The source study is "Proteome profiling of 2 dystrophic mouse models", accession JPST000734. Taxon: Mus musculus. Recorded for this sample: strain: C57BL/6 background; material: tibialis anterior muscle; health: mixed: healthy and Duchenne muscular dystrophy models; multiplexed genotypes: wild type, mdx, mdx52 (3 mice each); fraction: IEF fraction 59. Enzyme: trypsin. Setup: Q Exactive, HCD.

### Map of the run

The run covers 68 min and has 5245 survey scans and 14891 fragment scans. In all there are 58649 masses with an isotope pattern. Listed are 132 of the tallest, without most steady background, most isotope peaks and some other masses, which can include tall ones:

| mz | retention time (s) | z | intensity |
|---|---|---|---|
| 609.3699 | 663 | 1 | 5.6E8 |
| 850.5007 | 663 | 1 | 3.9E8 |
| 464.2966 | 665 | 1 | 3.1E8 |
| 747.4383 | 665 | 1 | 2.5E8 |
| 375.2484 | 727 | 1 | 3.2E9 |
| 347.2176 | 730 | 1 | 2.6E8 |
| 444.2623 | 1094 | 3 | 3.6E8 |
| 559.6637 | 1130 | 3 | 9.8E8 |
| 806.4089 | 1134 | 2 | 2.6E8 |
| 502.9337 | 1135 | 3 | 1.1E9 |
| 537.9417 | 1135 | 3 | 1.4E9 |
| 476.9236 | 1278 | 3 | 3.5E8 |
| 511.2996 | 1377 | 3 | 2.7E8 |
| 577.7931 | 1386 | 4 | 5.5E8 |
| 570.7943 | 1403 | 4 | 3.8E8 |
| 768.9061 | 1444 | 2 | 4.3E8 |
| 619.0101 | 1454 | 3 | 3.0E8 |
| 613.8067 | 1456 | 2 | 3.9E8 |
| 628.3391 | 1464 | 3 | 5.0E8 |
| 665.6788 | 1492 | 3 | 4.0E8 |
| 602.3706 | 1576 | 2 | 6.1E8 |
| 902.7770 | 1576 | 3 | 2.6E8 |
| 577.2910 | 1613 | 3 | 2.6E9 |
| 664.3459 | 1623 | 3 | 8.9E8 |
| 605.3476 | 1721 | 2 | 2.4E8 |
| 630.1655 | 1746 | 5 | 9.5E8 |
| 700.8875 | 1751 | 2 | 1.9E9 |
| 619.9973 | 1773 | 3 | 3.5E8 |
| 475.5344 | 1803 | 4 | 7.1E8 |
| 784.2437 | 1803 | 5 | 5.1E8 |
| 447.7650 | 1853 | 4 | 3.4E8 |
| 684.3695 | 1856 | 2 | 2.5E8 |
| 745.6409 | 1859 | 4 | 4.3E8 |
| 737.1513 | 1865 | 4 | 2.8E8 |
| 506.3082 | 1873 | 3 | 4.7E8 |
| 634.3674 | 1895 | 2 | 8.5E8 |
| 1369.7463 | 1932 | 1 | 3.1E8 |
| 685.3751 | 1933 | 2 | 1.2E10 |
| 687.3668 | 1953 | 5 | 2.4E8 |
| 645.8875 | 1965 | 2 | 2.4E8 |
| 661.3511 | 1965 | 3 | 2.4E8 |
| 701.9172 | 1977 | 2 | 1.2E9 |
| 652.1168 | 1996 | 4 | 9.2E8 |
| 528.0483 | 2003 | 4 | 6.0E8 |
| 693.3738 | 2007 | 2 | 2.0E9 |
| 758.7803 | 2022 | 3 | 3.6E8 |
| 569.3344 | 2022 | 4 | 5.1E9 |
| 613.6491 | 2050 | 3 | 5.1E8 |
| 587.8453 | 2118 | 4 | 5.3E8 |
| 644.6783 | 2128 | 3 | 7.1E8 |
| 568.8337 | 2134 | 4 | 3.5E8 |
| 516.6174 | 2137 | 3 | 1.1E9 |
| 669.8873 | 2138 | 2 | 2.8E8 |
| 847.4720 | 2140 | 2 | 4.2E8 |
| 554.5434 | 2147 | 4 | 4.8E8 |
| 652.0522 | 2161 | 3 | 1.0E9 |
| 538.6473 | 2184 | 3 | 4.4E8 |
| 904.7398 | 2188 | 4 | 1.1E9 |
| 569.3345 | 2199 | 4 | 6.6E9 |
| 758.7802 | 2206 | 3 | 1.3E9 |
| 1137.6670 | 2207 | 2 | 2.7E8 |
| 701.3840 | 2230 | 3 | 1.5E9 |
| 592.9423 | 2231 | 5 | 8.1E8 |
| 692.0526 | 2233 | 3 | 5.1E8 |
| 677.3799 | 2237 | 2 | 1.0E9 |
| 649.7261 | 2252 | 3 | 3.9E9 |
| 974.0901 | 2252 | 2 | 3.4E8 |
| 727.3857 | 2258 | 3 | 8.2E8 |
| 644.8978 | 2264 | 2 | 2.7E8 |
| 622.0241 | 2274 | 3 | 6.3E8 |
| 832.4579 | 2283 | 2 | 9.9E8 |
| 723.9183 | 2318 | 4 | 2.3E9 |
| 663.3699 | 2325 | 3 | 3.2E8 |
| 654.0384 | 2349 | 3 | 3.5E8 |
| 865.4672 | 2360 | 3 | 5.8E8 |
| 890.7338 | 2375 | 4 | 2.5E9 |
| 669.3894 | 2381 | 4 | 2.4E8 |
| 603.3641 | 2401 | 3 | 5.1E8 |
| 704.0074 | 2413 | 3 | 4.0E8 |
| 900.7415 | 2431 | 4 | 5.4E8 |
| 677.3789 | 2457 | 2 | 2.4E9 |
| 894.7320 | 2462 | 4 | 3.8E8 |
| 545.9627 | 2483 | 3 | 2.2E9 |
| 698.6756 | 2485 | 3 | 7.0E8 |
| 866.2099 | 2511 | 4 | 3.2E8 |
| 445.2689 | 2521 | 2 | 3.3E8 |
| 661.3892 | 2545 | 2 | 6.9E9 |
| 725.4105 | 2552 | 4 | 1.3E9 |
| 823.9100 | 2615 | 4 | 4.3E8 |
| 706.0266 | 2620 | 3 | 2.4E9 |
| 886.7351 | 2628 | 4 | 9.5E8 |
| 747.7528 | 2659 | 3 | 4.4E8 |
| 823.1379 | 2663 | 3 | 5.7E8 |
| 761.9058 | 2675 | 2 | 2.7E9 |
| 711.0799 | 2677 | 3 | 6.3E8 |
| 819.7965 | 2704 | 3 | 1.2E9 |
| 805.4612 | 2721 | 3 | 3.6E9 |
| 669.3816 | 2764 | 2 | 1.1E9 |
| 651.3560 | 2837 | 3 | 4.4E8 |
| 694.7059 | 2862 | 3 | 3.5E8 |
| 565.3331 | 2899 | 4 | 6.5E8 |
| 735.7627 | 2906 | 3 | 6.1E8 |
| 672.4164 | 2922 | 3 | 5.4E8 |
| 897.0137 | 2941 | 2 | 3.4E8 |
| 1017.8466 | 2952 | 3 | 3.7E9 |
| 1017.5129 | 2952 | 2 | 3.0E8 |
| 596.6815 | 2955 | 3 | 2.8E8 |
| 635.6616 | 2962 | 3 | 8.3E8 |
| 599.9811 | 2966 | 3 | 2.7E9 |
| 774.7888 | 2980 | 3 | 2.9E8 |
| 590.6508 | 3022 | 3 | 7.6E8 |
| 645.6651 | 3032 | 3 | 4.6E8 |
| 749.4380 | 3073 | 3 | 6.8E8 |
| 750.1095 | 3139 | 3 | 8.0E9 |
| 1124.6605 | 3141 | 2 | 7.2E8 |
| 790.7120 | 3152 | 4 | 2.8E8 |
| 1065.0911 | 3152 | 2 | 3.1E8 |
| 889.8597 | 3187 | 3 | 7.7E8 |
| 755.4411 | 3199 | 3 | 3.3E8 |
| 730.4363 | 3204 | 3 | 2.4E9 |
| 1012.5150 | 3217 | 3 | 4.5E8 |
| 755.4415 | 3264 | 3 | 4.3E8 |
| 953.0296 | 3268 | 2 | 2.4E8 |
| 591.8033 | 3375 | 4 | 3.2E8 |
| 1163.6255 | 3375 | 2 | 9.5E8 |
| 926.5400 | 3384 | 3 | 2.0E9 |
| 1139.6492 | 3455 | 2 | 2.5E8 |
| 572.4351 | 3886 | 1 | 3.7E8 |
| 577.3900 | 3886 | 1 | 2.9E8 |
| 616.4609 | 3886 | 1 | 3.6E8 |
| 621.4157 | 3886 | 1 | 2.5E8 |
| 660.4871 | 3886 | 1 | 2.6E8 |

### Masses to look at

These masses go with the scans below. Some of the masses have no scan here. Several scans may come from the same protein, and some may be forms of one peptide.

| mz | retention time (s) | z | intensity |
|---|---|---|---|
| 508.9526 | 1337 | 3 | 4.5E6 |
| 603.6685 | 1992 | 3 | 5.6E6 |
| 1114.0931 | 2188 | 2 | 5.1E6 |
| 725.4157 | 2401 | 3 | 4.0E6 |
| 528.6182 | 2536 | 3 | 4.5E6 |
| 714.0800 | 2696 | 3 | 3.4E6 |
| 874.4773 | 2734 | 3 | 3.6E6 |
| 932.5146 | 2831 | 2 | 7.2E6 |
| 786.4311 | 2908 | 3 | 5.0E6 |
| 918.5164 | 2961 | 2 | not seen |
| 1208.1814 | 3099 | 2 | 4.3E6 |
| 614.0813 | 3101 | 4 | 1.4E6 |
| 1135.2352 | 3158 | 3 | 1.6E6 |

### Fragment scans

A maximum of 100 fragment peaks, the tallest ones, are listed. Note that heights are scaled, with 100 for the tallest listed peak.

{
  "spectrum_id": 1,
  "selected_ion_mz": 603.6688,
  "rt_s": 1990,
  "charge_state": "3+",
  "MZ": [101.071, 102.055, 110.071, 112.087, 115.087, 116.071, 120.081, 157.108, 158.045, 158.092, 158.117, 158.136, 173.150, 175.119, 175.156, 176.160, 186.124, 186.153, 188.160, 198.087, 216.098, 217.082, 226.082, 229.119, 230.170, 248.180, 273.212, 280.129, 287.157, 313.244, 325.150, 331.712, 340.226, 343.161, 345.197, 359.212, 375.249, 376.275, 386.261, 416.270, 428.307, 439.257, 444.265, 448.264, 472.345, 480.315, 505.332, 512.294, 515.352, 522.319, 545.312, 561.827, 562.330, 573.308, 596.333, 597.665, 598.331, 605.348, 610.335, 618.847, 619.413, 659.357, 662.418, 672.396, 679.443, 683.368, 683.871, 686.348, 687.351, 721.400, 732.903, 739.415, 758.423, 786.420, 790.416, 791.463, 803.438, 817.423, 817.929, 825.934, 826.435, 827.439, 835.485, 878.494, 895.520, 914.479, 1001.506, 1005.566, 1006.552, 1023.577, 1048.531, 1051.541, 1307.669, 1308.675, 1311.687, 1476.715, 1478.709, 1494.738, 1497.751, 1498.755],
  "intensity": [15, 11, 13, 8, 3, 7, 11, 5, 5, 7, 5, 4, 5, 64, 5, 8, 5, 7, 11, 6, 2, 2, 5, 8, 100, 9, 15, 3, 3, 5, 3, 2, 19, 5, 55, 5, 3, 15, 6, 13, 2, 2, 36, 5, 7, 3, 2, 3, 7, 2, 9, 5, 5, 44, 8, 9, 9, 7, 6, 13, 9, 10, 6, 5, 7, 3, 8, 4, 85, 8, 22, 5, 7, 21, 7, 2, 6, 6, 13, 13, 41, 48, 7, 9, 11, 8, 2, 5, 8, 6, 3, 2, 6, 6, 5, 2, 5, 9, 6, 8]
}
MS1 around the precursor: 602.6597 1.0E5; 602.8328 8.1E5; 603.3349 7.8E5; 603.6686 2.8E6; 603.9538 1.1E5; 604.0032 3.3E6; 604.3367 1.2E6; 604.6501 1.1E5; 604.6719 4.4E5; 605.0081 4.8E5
Best hit: [TMT6plex]-DVENVQSEFK[TMT6plex]R
Posterior probability: 99%
Protein: Tripartite motif-containing 12C (Trim12c, D3Z3L3)
Matched peaks: 175.12 -> y1, 679.44 -> y3, 340.23 -> y3^2, 895.52 -> y5, 448.26 -> y5^2, 1023.58 -> y6, 512.29 -> y6^2, 561.83 -> y7^2, 618.85 -> y8^2, 683.37 -> y9^2, 732.90 -> y10^2, 345.20 -> b1, 444.27 -> b2, 573.31 -> b3, 687.35 -> b4, 786.42 -> b5, 914.48 -> b6, 1001.51 -> b7, 157.11 -> y1-H2O, 158.09 -> y1-NH3, 515.35 -> y2-NH3, 662.42 -> y3-NH3, 331.71 -> y3-NH3^2, 791.46 -> y4-NH3, 878.49 -> y5-NH3, 439.26 -> y5-H2O^2, 1005.57 -> y6-H2O, 1006.55 -> y6-NH3, 610.34 -> y8-NH3^2, 416.27 -> a2, 545.31 -> a3, 659.36 -> a4, 758.42 -> a5, 597.67 -> precursor-H2O^3, 198.09 -> internal QS-H2O, 216.10 -> internal QS, 217.08 -> internal SE, 229.12 -> internal VE, 325.15 -> internal VEN-H2O, 343.16 -> internal VEN, 505.33 -> internal FK[TMT6plex], 101.07 -> immonium Q, 102.06 -> immonium E, 112.09 -> immonium R-NH3, 120.08 -> immonium F, 230.17 -> intact tag, 562.33 -> y7^2 13C

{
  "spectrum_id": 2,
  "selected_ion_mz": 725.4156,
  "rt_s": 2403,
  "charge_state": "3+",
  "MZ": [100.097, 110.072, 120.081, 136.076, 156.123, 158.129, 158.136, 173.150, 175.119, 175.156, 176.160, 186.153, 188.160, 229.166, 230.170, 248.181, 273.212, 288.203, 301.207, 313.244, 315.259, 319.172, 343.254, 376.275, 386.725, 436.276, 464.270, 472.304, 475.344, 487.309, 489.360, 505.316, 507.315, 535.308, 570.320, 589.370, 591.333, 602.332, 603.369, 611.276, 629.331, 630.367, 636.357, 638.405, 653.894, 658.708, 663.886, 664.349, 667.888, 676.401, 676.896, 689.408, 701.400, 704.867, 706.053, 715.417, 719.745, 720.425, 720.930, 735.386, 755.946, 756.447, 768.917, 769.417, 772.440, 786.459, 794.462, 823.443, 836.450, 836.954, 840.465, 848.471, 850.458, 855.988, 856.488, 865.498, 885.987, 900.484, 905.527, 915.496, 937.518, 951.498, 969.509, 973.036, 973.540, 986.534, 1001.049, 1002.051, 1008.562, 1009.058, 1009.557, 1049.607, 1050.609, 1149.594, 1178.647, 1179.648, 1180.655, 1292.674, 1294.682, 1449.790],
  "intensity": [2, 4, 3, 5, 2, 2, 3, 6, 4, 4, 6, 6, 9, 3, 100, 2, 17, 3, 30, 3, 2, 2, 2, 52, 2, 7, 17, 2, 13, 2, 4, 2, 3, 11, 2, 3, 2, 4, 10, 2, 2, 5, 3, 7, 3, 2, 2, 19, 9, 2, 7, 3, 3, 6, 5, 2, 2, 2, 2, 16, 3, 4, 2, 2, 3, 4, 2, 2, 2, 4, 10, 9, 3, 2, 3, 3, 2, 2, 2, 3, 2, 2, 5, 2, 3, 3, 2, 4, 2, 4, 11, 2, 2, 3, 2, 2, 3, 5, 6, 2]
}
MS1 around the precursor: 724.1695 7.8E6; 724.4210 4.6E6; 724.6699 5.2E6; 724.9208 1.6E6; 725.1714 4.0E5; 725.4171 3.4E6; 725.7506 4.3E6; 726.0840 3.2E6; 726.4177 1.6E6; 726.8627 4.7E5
Best hit: [TMT6plex]-AYAEALK[TMT6plex]EN[Deamidated]SYVK[TMT6plex]
Posterior probability: 95%
Protein: Tropomodulin-1 (Tmod1, P49813)
Matched peaks: 376.28 -> y1, 475.34 -> y2, 638.41 -> y3, 840.47 -> y5, 969.51 -> y6, 663.89 -> y7^2, 720.43 -> y8^2, 755.95 -> y9^2, 855.99 -> y11^2, 937.52 -> y12^2, 301.21 -> b1, 464.27 -> b2, 535.31 -> b3, 664.35 -> b4, 735.39 -> b5, 848.47 -> b6, 603.37 -> b7^2, 667.89 -> b8^2, 1449.79 -> b9, 768.92 -> b10^2, 850.46 -> b11^2, 823.44 -> y5-NH3, 951.50 -> y6-H2O, 273.21 -> a1, 436.28 -> a2, 507.32 -> a3, 636.36 -> a4, 719.75 -> precursor-NH3^3, 487.31 -> internal K[TMT6plex]E, 602.33 -> internal K[TMT6plex]EN[Deamidated], 715.42 -> internal LK[TMT6plex]EN[Deamidated], 136.08 -> immonium Y, 230.17 -> intact tag, 720.93 -> y8^2 13C, 756.45 -> y9^2 13C, 769.42 -> b10^2 13C, 856.49 -> y11^2 13C

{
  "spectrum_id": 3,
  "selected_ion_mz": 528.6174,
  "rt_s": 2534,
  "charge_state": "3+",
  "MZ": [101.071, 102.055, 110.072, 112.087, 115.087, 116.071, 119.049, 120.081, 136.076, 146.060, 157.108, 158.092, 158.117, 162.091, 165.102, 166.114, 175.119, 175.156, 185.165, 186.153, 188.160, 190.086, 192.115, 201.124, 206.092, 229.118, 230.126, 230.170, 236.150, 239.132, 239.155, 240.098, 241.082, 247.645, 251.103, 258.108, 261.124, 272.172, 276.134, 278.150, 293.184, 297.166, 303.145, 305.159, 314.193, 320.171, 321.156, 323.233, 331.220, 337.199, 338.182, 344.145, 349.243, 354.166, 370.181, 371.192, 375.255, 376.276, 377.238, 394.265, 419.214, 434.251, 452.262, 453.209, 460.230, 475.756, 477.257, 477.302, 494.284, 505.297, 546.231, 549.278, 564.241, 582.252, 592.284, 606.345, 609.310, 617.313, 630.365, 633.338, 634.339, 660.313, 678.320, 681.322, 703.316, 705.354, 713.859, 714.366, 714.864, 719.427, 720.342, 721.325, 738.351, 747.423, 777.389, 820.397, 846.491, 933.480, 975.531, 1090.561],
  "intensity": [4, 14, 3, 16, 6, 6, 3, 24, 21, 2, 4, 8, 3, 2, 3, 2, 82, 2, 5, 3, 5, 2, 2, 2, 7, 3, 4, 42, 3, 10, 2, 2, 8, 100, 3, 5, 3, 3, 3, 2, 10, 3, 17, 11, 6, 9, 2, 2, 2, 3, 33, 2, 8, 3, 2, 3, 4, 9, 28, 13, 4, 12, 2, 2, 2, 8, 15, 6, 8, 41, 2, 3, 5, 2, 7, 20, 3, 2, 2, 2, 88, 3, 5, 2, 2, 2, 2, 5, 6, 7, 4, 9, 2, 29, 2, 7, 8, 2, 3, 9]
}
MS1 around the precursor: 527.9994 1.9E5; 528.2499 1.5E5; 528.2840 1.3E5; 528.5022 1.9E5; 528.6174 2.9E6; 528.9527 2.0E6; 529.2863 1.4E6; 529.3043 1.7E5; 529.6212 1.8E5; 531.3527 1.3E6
Best hit: [TMT6plex]-FQELVEDYRR
Posterior probability: 99%
Protein: Histone acetyltransferase type B catalytic subunit (Hat1, Q8BY71)
Matched peaks: 175.12 -> y1, 331.22 -> y2, 166.11 -> y2^2, 494.28 -> y3, 247.65 -> y3^2, 609.31 -> y4, 305.16 -> y4^2, 738.35 -> y5, 419.21 -> y6^2, 475.76 -> y7^2, 377.24 -> b1, 505.30 -> b2, 634.34 -> b3, 747.42 -> b4, 846.49 -> b5, 975.53 -> b6, 1090.56 -> b7, 157.11 -> y1-H2O, 158.09 -> y1-NH3, 314.19 -> y2-NH3, 477.26 -> y3-NH3, 239.13 -> y3-NH3^2, 592.28 -> y4-NH3, 720.34 -> y5-H2O, 721.33 -> y5-NH3, 820.40 -> y6-NH3, 933.48 -> y7-NH3, 617.31 -> b3-NH3, 349.24 -> a1, 477.30 -> a2, 606.35 -> a3, 719.43 -> a4, 201.12 -> internal VE-CO, 229.12 -> internal VE, 240.10 -> internal QE-H2O, 258.11 -> internal QE, 320.17 -> internal YR, 344.15 -> internal VED, 371.19 -> internal QEL, 564.24 -> internal EDYR, 101.07 -> immonium Q, 102.06 -> immonium E, 112.09 -> immonium R-NH3, 120.08 -> immonium F, 136.08 -> immonium Y, 230.17 -> intact tag

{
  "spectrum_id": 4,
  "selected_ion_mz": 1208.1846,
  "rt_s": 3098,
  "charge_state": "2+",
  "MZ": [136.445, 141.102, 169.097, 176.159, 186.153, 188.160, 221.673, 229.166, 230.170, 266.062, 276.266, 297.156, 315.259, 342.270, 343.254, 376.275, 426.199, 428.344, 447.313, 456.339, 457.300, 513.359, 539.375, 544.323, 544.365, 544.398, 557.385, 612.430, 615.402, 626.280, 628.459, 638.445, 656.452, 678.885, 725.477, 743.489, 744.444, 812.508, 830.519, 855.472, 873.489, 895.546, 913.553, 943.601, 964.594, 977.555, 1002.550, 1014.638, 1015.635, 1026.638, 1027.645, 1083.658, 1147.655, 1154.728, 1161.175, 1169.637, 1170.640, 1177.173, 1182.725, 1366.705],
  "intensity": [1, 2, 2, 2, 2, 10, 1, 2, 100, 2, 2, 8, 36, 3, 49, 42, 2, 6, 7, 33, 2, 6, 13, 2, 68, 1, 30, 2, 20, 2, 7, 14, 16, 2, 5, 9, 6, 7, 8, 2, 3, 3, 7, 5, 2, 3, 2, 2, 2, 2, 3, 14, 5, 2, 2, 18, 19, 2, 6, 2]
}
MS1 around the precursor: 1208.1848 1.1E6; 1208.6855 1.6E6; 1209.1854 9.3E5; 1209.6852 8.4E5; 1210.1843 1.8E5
Best hit: [TMT6plex]-IITVSSM[Oxidation]LGVPAQEEAPAK[TMT6plex]
Posterior probability: 99%
Protein: Thiamine-triphosphatase (Thtpa, Q8JZL3)
Matched peaks: 376.28 -> y1, 447.31 -> y2, 544.37 -> y3, 615.40 -> y4, 744.44 -> y5, 873.49 -> y6, 1169.64 -> y9, 343.25 -> b1, 456.34 -> b2, 557.39 -> b3, 656.45 -> b4, 743.49 -> b5, 830.52 -> b6, 977.56 -> b7, 1147.66 -> b9, 855.47 -> y6-H2O, 539.38 -> b3-H2O, 638.45 -> b4-H2O, 725.48 -> b5-H2O, 812.51 -> b6-H2O, 913.55 -> b7-CH4SO, 1026.64 -> b8-CH4SO, 1083.66 -> b9-CH4SO, 1182.73 -> b10-CH4SO, 315.26 -> a1, 428.34 -> a2, 628.46 -> a4, 141.10 -> internal PA-CO, 169.10 -> internal PA, 297.16 -> internal PAQ, 426.20 -> internal PAQE, 626.28 -> internal PAQEEA, 230.17 -> intact tag, 1170.64 -> y9 13C

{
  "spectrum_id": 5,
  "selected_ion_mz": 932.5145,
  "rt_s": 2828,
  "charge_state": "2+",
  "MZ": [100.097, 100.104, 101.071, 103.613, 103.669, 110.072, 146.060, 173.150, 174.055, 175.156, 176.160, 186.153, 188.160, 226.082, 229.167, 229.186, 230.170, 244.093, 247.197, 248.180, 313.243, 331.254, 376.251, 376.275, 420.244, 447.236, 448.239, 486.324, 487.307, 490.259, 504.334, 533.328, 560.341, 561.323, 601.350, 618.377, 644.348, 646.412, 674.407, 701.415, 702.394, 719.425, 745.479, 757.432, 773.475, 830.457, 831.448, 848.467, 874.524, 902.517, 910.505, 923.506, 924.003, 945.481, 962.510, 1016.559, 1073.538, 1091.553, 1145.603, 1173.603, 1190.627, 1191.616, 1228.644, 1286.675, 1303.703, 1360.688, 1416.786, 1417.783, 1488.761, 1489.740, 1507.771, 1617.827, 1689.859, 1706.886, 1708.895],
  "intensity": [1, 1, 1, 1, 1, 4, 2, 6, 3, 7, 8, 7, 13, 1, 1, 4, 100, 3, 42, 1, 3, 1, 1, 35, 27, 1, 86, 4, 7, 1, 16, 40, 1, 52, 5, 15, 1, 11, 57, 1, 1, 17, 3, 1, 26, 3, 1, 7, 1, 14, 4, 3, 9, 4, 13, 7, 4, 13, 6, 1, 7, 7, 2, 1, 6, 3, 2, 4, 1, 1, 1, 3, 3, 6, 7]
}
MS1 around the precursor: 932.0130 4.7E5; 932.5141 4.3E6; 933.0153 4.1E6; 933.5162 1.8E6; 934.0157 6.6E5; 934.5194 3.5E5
Best hit: [TMT6plex]-W[Dioxidation]LLVENETNQK[TMT6plex]
Posterior probability: 90%
Protein: von Willebrand factor A domain-containing protein 8 (Vwa8, Q8CC88)
Matched peaks: 376.28 -> y1, 504.33 -> y2, 618.38 -> y3, 719.43 -> y4, 848.47 -> y5, 962.51 -> y6, 1091.55 -> y7, 1190.63 -> y8, 1303.70 -> y9, 1416.79 -> y10, 448.24 -> b1, 561.32 -> b2, 674.41 -> b3, 773.48 -> b4, 902.52 -> b5, 1016.56 -> b6, 1145.60 -> b7, 1360.69 -> b9, 1488.76 -> b10, 486.32 -> y2-H2O, 487.31 -> y2-NH3, 601.35 -> y3-NH3, 701.42 -> y4-H2O, 702.39 -> y4-NH3, 830.46 -> y5-H2O, 945.48 -> y6-NH3, 1073.54 -> y7-H2O, 1173.60 -> y8-NH3, 1286.68 -> y9-NH3, 1228.64 -> b8-H2O, 420.24 -> a1, 533.33 -> a2, 646.41 -> a3, 745.48 -> a4, 874.52 -> a5, 923.51 -> precursor-H2O^2, 924.00 -> precursor-NH3^2, 226.08 -> internal EN-H2O, 244.09 -> internal EN, 101.07 -> immonium Q, 230.17 -> intact tag

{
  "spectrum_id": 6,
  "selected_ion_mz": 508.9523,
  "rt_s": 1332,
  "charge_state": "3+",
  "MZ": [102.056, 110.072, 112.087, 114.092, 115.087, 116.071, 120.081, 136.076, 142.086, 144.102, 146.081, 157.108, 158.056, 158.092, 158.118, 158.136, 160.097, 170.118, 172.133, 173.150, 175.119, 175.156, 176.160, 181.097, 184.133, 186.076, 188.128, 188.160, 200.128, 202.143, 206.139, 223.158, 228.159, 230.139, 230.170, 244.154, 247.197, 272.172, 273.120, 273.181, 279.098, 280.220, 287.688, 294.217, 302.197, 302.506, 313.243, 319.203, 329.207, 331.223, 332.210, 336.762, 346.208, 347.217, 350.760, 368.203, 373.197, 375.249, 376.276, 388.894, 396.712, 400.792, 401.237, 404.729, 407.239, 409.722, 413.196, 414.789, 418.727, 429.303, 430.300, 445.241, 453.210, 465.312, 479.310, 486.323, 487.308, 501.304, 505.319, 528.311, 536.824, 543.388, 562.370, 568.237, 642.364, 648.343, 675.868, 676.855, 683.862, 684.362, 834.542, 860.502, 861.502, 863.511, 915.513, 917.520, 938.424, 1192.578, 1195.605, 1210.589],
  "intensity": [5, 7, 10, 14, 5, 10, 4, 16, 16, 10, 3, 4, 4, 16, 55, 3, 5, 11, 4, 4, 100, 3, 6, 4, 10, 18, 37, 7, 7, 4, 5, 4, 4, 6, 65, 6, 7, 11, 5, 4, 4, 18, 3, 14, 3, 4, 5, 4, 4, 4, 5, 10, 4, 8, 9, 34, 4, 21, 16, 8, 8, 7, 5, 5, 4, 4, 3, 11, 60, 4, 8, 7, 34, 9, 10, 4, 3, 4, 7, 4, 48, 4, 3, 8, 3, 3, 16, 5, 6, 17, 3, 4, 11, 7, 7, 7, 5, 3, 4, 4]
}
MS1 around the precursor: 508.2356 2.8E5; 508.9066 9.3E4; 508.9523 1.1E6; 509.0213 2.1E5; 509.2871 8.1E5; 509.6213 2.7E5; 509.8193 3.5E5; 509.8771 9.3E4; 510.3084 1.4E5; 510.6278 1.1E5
Best hit: [TMT6plex]-K[TMT6plex]LQEDYDR
Posterior probability: 99%
Protein: Myeloid cell nuclear differentiation antigen-like protein (Mndal, D0QMC3)
Matched peaks: 175.12 -> y1, 453.21 -> y3, 568.24 -> y4, 938.42 -> y7, 294.22 -> b1^2, 350.76 -> b2^2, 414.79 -> b3^2, 479.31 -> b4^2, 536.82 -> b5^2, 675.87 -> b7^2, 157.11 -> y1-H2O, 158.09 -> y1-NH3, 273.12 -> y2-NH3, 528.31 -> b5-NH3^2, 102.06 -> immonium E, 112.09 -> immonium R-NH3, 136.08 -> immonium Y, 230.17 -> intact tag

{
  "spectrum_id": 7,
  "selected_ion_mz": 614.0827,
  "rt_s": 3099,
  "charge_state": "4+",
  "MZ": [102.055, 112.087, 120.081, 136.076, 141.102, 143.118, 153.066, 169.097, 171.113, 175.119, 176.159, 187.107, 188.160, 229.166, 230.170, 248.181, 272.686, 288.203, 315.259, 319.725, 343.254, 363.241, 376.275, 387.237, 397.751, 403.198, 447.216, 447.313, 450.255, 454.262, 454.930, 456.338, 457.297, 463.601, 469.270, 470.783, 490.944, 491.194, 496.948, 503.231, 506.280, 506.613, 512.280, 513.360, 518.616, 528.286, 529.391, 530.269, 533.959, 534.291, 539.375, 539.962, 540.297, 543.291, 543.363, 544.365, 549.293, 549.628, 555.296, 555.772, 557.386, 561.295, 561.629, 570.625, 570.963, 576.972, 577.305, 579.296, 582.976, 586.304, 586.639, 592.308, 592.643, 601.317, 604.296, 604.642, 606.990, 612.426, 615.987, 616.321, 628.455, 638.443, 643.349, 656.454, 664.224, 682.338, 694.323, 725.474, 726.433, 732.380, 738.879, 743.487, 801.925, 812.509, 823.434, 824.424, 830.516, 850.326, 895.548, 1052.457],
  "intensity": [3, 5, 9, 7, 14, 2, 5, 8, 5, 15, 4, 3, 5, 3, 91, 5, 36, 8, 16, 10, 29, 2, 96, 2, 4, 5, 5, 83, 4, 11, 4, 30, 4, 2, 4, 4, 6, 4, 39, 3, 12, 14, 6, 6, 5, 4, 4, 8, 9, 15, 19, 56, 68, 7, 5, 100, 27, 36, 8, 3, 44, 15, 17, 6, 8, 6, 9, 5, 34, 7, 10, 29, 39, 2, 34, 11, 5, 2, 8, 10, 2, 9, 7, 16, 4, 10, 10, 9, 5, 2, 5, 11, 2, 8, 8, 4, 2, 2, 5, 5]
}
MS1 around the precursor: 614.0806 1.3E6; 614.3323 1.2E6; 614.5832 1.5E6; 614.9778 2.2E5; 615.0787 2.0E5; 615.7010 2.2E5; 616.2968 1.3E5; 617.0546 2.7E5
Against scan 4, this peptide measures about 37.95 Da heavier. Recurring here: scan 4's b2, b3, b4, b5, b6, y1, y2 and y3.
Best hit: [TMT6plex]-IITVSSM[Oxidation]LGVPAQEEAPAK[TMT6plex] and a calcium ion in place of two protons (+37.947 Da), position not fixed by the fragments
Posterior probability: 90%
Protein: Thiamine-triphosphatase (Thtpa, Q8JZL3)
Matched peaks: 376.28 -> y1, 447.31 -> y2, 544.37 -> y3, 272.69 -> y3^2, 555.77 -> y8^2, 604.30 -> y9^2, 682.34 -> y11^2, 738.88 -> y12^2, 343.25 -> b1, 456.34 -> b2, 557.39 -> b3, 656.45 -> b4, 743.49 -> b5, 830.52 -> b6, 726.43 -> y5-H2O, 447.22 -> y6-H2O^2, 539.38 -> b3-H2O, 638.44 -> b4-H2O, 725.47 -> b5-H2O, 812.51 -> b6-H2O, 315.26 -> a1, 529.39 -> a3, 628.46 -> a4, 141.10 -> internal PA-CO, 143.12 -> internal LG-CO, 169.10 -> internal PA, 171.11 -> internal LG, 187.11 -> internal VS, 664.22 -> internal PAQE[Cation:Ca]EA, 102.06 -> immonium E, 230.17 -> intact tag

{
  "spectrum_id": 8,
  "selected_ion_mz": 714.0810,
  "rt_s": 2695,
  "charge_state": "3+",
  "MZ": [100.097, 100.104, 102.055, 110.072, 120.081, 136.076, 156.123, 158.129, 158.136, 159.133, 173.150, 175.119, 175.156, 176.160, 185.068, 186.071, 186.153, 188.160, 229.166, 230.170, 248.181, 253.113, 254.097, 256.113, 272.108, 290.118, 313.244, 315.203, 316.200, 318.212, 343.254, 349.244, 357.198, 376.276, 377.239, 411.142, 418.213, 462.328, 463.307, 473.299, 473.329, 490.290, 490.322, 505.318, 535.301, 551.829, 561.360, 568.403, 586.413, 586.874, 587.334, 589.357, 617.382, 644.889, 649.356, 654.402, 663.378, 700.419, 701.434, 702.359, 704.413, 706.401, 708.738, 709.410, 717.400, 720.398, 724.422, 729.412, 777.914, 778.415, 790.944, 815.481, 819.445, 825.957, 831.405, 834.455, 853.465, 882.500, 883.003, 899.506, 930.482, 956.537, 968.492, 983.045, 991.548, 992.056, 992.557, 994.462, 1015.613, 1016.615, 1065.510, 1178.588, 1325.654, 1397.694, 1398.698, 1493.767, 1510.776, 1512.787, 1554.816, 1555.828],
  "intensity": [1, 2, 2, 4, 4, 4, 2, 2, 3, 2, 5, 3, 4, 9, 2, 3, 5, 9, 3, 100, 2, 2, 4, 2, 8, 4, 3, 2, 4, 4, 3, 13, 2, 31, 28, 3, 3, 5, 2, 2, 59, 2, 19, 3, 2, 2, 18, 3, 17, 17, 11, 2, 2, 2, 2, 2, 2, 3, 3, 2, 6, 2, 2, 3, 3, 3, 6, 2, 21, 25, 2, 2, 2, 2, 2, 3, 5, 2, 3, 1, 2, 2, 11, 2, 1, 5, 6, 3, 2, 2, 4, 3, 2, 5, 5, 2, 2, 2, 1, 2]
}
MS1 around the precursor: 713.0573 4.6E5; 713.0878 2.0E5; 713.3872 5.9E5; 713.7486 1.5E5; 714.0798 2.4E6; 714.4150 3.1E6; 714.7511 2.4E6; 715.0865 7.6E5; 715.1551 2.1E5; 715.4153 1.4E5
Best hit: [TMT6plex]-FLAYEDK[TMT6plex]NDIPK[TMT6plex]
Posterior probability: 99%
Protein: Lactoylglutathione lyase (Glo1, Q9CPU0)
Matched peaks: 376.28 -> y1, 473.33 -> y2, 586.41 -> y3, 701.43 -> y4, 815.48 -> y5, 586.87 -> y6^2, 825.96 -> y10^2, 882.50 -> y11^2, 377.24 -> b1, 490.32 -> b2, 561.36 -> b3, 724.42 -> b4, 853.47 -> b5, 968.49 -> b6, 663.38 -> b7^2, 720.40 -> b8^2, 1554.82 -> b9, 777.91 -> b9^2, 834.46 -> b10^2, 568.40 -> y3-H2O, 349.24 -> a1, 462.33 -> a2, 587.33 -> internal DK[TMT6plex]N, 700.42 -> internal K[TMT6plex]NDI, 702.36 -> internal DK[TMT6plex]ND, 102.06 -> immonium E, 120.08 -> immonium F, 136.08 -> immonium Y, 230.17 -> intact tag, 778.42 -> b9^2 13C, 883.00 -> y11^2 13C, 1555.83 -> b9 13C

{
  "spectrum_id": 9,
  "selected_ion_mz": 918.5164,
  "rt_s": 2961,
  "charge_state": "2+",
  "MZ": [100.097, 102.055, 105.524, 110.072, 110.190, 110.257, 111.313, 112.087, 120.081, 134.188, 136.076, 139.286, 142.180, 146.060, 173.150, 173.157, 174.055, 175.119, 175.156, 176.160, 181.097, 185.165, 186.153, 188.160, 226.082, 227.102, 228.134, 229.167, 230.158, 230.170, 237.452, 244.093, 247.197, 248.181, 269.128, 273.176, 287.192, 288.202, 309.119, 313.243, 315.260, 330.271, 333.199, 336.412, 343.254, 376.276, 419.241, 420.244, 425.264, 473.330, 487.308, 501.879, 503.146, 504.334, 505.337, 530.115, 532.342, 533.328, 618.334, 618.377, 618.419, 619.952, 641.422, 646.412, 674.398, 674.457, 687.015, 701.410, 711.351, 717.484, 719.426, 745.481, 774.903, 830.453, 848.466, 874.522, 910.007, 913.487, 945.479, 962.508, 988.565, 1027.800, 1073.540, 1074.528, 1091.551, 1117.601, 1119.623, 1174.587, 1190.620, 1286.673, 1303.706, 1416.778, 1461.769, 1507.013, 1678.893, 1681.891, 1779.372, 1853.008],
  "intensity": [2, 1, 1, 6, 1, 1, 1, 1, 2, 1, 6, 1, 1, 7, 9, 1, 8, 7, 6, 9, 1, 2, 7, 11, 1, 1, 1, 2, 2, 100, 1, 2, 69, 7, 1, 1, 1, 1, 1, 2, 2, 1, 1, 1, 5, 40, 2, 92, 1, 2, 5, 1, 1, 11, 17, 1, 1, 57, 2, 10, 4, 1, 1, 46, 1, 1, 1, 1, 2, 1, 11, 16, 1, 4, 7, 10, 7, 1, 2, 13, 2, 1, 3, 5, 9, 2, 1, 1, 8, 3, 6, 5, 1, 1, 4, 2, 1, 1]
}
Compared with scan 5, the neutral mass is about 28.00 Da lighter. Shared peaks include that scan's y3, y4, y5, y6, y7, y8, y9 and y10. Moved by the same mass: scan 5's b1 to 420.24, b2 to 533.33, b3 to 646.41, b4 to 745.48, b5 to 874.52.
Best hit: [TMT6plex]-W[Trp->Kynurenin]LLVENETNQK[TMT6plex]
Posterior probability: 90%
Protein: von Willebrand factor A domain-containing protein 8 (Vwa8, Q8CC88)
Matched peaks: 376.28 -> y1, 504.33 -> y2, 618.38 -> y3, 719.43 -> y4, 848.47 -> y5, 962.51 -> y6, 1091.55 -> y7, 1190.62 -> y8, 1303.71 -> y9, 1416.78 -> y10, 420.24 -> b1, 533.33 -> b2, 646.41 -> b3, 745.48 -> b4, 874.52 -> b5, 988.57 -> b6, 1117.60 -> b7, 487.31 -> y2-NH3, 701.41 -> y4-H2O, 830.45 -> y5-H2O, 945.48 -> y6-NH3, 1073.54 -> y7-H2O, 1074.53 -> y7-NH3, 1286.67 -> y9-NH3, 505.34 -> a2, 618.42 -> a3, 717.48 -> a4, 910.01 -> precursor-NH3^2, 226.08 -> internal EN-H2O, 244.09 -> internal EN, 102.06 -> immonium E, 230.17 -> intact tag

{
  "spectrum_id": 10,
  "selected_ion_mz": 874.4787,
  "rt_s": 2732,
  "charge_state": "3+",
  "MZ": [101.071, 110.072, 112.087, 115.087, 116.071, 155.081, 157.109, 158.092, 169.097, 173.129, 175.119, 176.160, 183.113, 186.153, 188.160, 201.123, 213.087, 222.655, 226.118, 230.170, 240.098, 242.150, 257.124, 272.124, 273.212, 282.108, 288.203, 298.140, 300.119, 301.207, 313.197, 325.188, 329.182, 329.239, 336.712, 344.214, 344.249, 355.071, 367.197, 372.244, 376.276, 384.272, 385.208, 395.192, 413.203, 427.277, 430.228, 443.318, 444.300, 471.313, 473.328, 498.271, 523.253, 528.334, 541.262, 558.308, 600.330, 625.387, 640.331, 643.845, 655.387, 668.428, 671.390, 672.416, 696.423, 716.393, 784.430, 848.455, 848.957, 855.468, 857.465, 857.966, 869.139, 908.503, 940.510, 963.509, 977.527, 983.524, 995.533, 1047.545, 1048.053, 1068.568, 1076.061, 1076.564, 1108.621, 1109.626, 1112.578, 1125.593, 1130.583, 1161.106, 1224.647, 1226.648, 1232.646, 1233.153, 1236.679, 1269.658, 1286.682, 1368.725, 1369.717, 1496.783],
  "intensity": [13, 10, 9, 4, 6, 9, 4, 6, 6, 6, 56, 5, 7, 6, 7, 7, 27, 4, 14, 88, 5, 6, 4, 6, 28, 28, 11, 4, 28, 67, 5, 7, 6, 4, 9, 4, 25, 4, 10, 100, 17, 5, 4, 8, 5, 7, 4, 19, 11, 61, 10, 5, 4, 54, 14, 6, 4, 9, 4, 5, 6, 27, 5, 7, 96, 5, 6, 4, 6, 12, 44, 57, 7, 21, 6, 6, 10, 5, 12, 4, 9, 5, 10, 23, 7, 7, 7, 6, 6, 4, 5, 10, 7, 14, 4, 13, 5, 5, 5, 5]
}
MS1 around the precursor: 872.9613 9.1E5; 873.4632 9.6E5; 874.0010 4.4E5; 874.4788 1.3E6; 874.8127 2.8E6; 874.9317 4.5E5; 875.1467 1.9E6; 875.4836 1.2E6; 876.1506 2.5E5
Best hit: [TMT6plex]-AAVGPAPDSLQVSAQQAEVELRR
Posterior probability: 99%
Protein: Rab-interacting lysosomal protein (Rilp, Q5ND29)
Matched peaks: 175.12 -> y1, 444.30 -> y3, 222.66 -> y3^2, 672.42 -> y5, 336.71 -> y5^2, 600.33 -> y10^2, 1286.68 -> y11, 643.85 -> y11^2, 857.47 -> y15^2, 963.51 -> y17^2, 1047.55 -> y19^2, 1076.06 -> y20^2, 1125.59 -> y21^2, 1161.11 -> y22^2, 301.21 -> b1, 372.24 -> b2, 471.31 -> b3, 528.33 -> b4, 625.39 -> b5, 696.42 -> b6, 908.50 -> b8, 995.53 -> b9, 1108.62 -> b10, 1236.68 -> b11, 157.11 -> y1-H2O, 158.09 -> y1-NH3, 427.28 -> y3-NH3, 655.39 -> y5-NH3, 784.43 -> y6-NH3, 855.47 -> y7-NH3, 983.52 -> y8-NH3, 1269.66 -> y11-NH3, 1368.73 -> y12-NH3, 1496.78 -> y13-NH3, 848.46 -> y15-H2O^2, 848.96 -> y15-NH3^2, 977.53 -> b9-H2O, 273.21 -> a1, 344.25 -> a2, 443.32 -> a3, 668.43 -> a6, 155.08 -> internal GP, 169.10 -> internal PA, 173.13 -> internal SL-CO, 183.11 -> internal SL-H2O, 201.12 -> internal SL, 213.09 -> internal PD, 226.12 -> internal GPA, 242.15 -> internal LQ, 257.12 -> internal QQ, 282.11 -> internal PDS-H2O, 300.12 -> internal PDS, 325.19 -> internal AVGP, 329.18 -> internal SLQ, 413.20 -> internal PDSL, 541.26 -> internal PDSLQ, 640.33 -> internal PDSLQV, 101.07 -> immonium Q, 112.09 -> immonium R-NH3, 230.17 -> intact tag, 857.97 -> y15^2 13C, 1048.05 -> y19^2 13C, 1076.56 -> y20^2 13C, 1109.63 -> b10 13C, 1369.72 -> y12-NH3 13C

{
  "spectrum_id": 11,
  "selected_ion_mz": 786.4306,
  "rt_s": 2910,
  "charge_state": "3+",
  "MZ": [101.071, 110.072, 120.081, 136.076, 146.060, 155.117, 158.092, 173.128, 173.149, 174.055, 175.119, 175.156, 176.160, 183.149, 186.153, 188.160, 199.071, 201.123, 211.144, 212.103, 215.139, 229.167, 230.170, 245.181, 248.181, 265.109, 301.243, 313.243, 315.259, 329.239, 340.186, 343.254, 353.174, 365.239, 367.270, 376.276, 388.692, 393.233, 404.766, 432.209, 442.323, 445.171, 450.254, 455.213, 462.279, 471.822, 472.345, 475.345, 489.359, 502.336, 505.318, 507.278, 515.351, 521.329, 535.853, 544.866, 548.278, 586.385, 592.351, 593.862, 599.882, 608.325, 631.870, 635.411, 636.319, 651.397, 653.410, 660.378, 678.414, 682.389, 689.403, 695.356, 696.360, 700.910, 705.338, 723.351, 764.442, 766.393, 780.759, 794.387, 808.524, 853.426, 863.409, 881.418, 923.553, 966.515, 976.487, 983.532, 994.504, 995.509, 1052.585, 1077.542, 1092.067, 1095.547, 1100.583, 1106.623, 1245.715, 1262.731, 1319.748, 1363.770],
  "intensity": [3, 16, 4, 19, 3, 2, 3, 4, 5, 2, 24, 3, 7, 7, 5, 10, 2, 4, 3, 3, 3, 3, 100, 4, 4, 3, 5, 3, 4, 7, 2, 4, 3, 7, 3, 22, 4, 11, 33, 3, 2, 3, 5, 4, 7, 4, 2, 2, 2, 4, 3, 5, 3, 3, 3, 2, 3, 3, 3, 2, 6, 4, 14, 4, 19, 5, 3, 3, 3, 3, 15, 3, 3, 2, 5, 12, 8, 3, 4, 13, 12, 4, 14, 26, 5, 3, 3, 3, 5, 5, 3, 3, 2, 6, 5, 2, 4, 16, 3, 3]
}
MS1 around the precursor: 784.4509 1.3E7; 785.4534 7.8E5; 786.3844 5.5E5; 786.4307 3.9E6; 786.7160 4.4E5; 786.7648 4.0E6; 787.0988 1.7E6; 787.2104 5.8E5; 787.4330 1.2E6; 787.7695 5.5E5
Best hit: [TMT6plex]-YGGESASITPLEDLYK[TMT6plex]R
Posterior probability: 99%
Protein: Rab GDP dissociation inhibitor beta (Gdi2, Q61598)
Matched peaks: 175.12 -> y1, 808.52 -> y4, 404.77 -> y4^2, 923.55 -> y5, 462.28 -> y5^2, 1052.59 -> y6, 1262.73 -> y8, 631.87 -> y8^2, 1363.77 -> y9, 682.39 -> y9^2, 393.23 -> b1, 450.25 -> b2, 507.28 -> b3, 636.32 -> b4, 723.35 -> b5, 794.39 -> b6, 881.42 -> b7, 994.50 -> b8, 1095.55 -> b9, 158.09 -> y1-NH3, 515.35 -> y2-NH3, 678.41 -> y3-NH3, 1245.72 -> y8-NH3, 705.34 -> b5-H2O, 863.41 -> b7-H2O, 976.49 -> b8-H2O, 1077.54 -> b9-H2O, 365.24 -> a1, 608.33 -> a4, 695.36 -> a5, 766.39 -> a6, 853.43 -> a7, 966.52 -> a8, 780.76 -> precursor-NH3^3, 173.13 -> internal SI-CO, 183.15 -> internal PL-CO, 201.12 -> internal SI, 211.14 -> internal PL, 215.14 -> internal IT, 340.19 -> internal PLE, 455.21 -> internal PLED, 521.33 -> internal YK[TMT6plex], 136.08 -> immonium Y, 230.17 -> intact tag, 995.51 -> b8 13C

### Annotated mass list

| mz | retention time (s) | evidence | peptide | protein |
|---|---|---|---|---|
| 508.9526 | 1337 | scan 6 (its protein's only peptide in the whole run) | [TMT6plex]-K[TMT6plex]LQEDYDR | Mndal (rests on one peptide) |
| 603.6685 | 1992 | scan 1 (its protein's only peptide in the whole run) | [TMT6plex]-DVENVQSEFK[TMT6plex]R | Trim12c (rests on one peptide) |
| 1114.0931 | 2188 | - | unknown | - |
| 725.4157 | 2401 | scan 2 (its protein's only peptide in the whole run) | [TMT6plex]-AYAEALK[TMT6plex]EN[Deamidated]SYVK[TMT6plex] | Tmod1 (rests on one peptide) |
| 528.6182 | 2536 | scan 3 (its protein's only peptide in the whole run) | [TMT6plex]-FQELVEDYRR | Hat1 (rests on one peptide) |
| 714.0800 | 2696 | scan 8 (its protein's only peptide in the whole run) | [TMT6plex]-FLAYEDK[TMT6plex]NDIPK[TMT6plex] | Glo1 (rests on one peptide) |
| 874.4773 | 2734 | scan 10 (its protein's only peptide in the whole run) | [TMT6plex]-AAVGPAPDSLQVSAQQAEVELRR | Rilp (rests on one peptide) |
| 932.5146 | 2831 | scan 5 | [TMT6plex]-W[Dioxidation]LLVENETNQK[TMT6plex] | Vwa8 |
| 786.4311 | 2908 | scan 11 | [TMT6plex]-YGGESASITPLEDLYK[TMT6plex]R | Gdi2 |
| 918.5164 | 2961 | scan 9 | [TMT6plex]-W[Trp->Kynurenin]LLVENETNQK[TMT6plex] | Vwa8 |
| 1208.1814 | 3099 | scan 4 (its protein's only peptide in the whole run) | [TMT6plex]-IITVSSM[Oxidation]LGVPAQEEAPAK[TMT6plex] | Thtpa (rests on one peptide) |
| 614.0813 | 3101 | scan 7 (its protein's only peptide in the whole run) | [TMT6plex]-IITVSSM[Oxidation]LGVPAQEEAPAK[TMT6plex] plus a calcium ion in place of two protons (+37.947 Da), site not determined | Thtpa (rests on one peptide) |
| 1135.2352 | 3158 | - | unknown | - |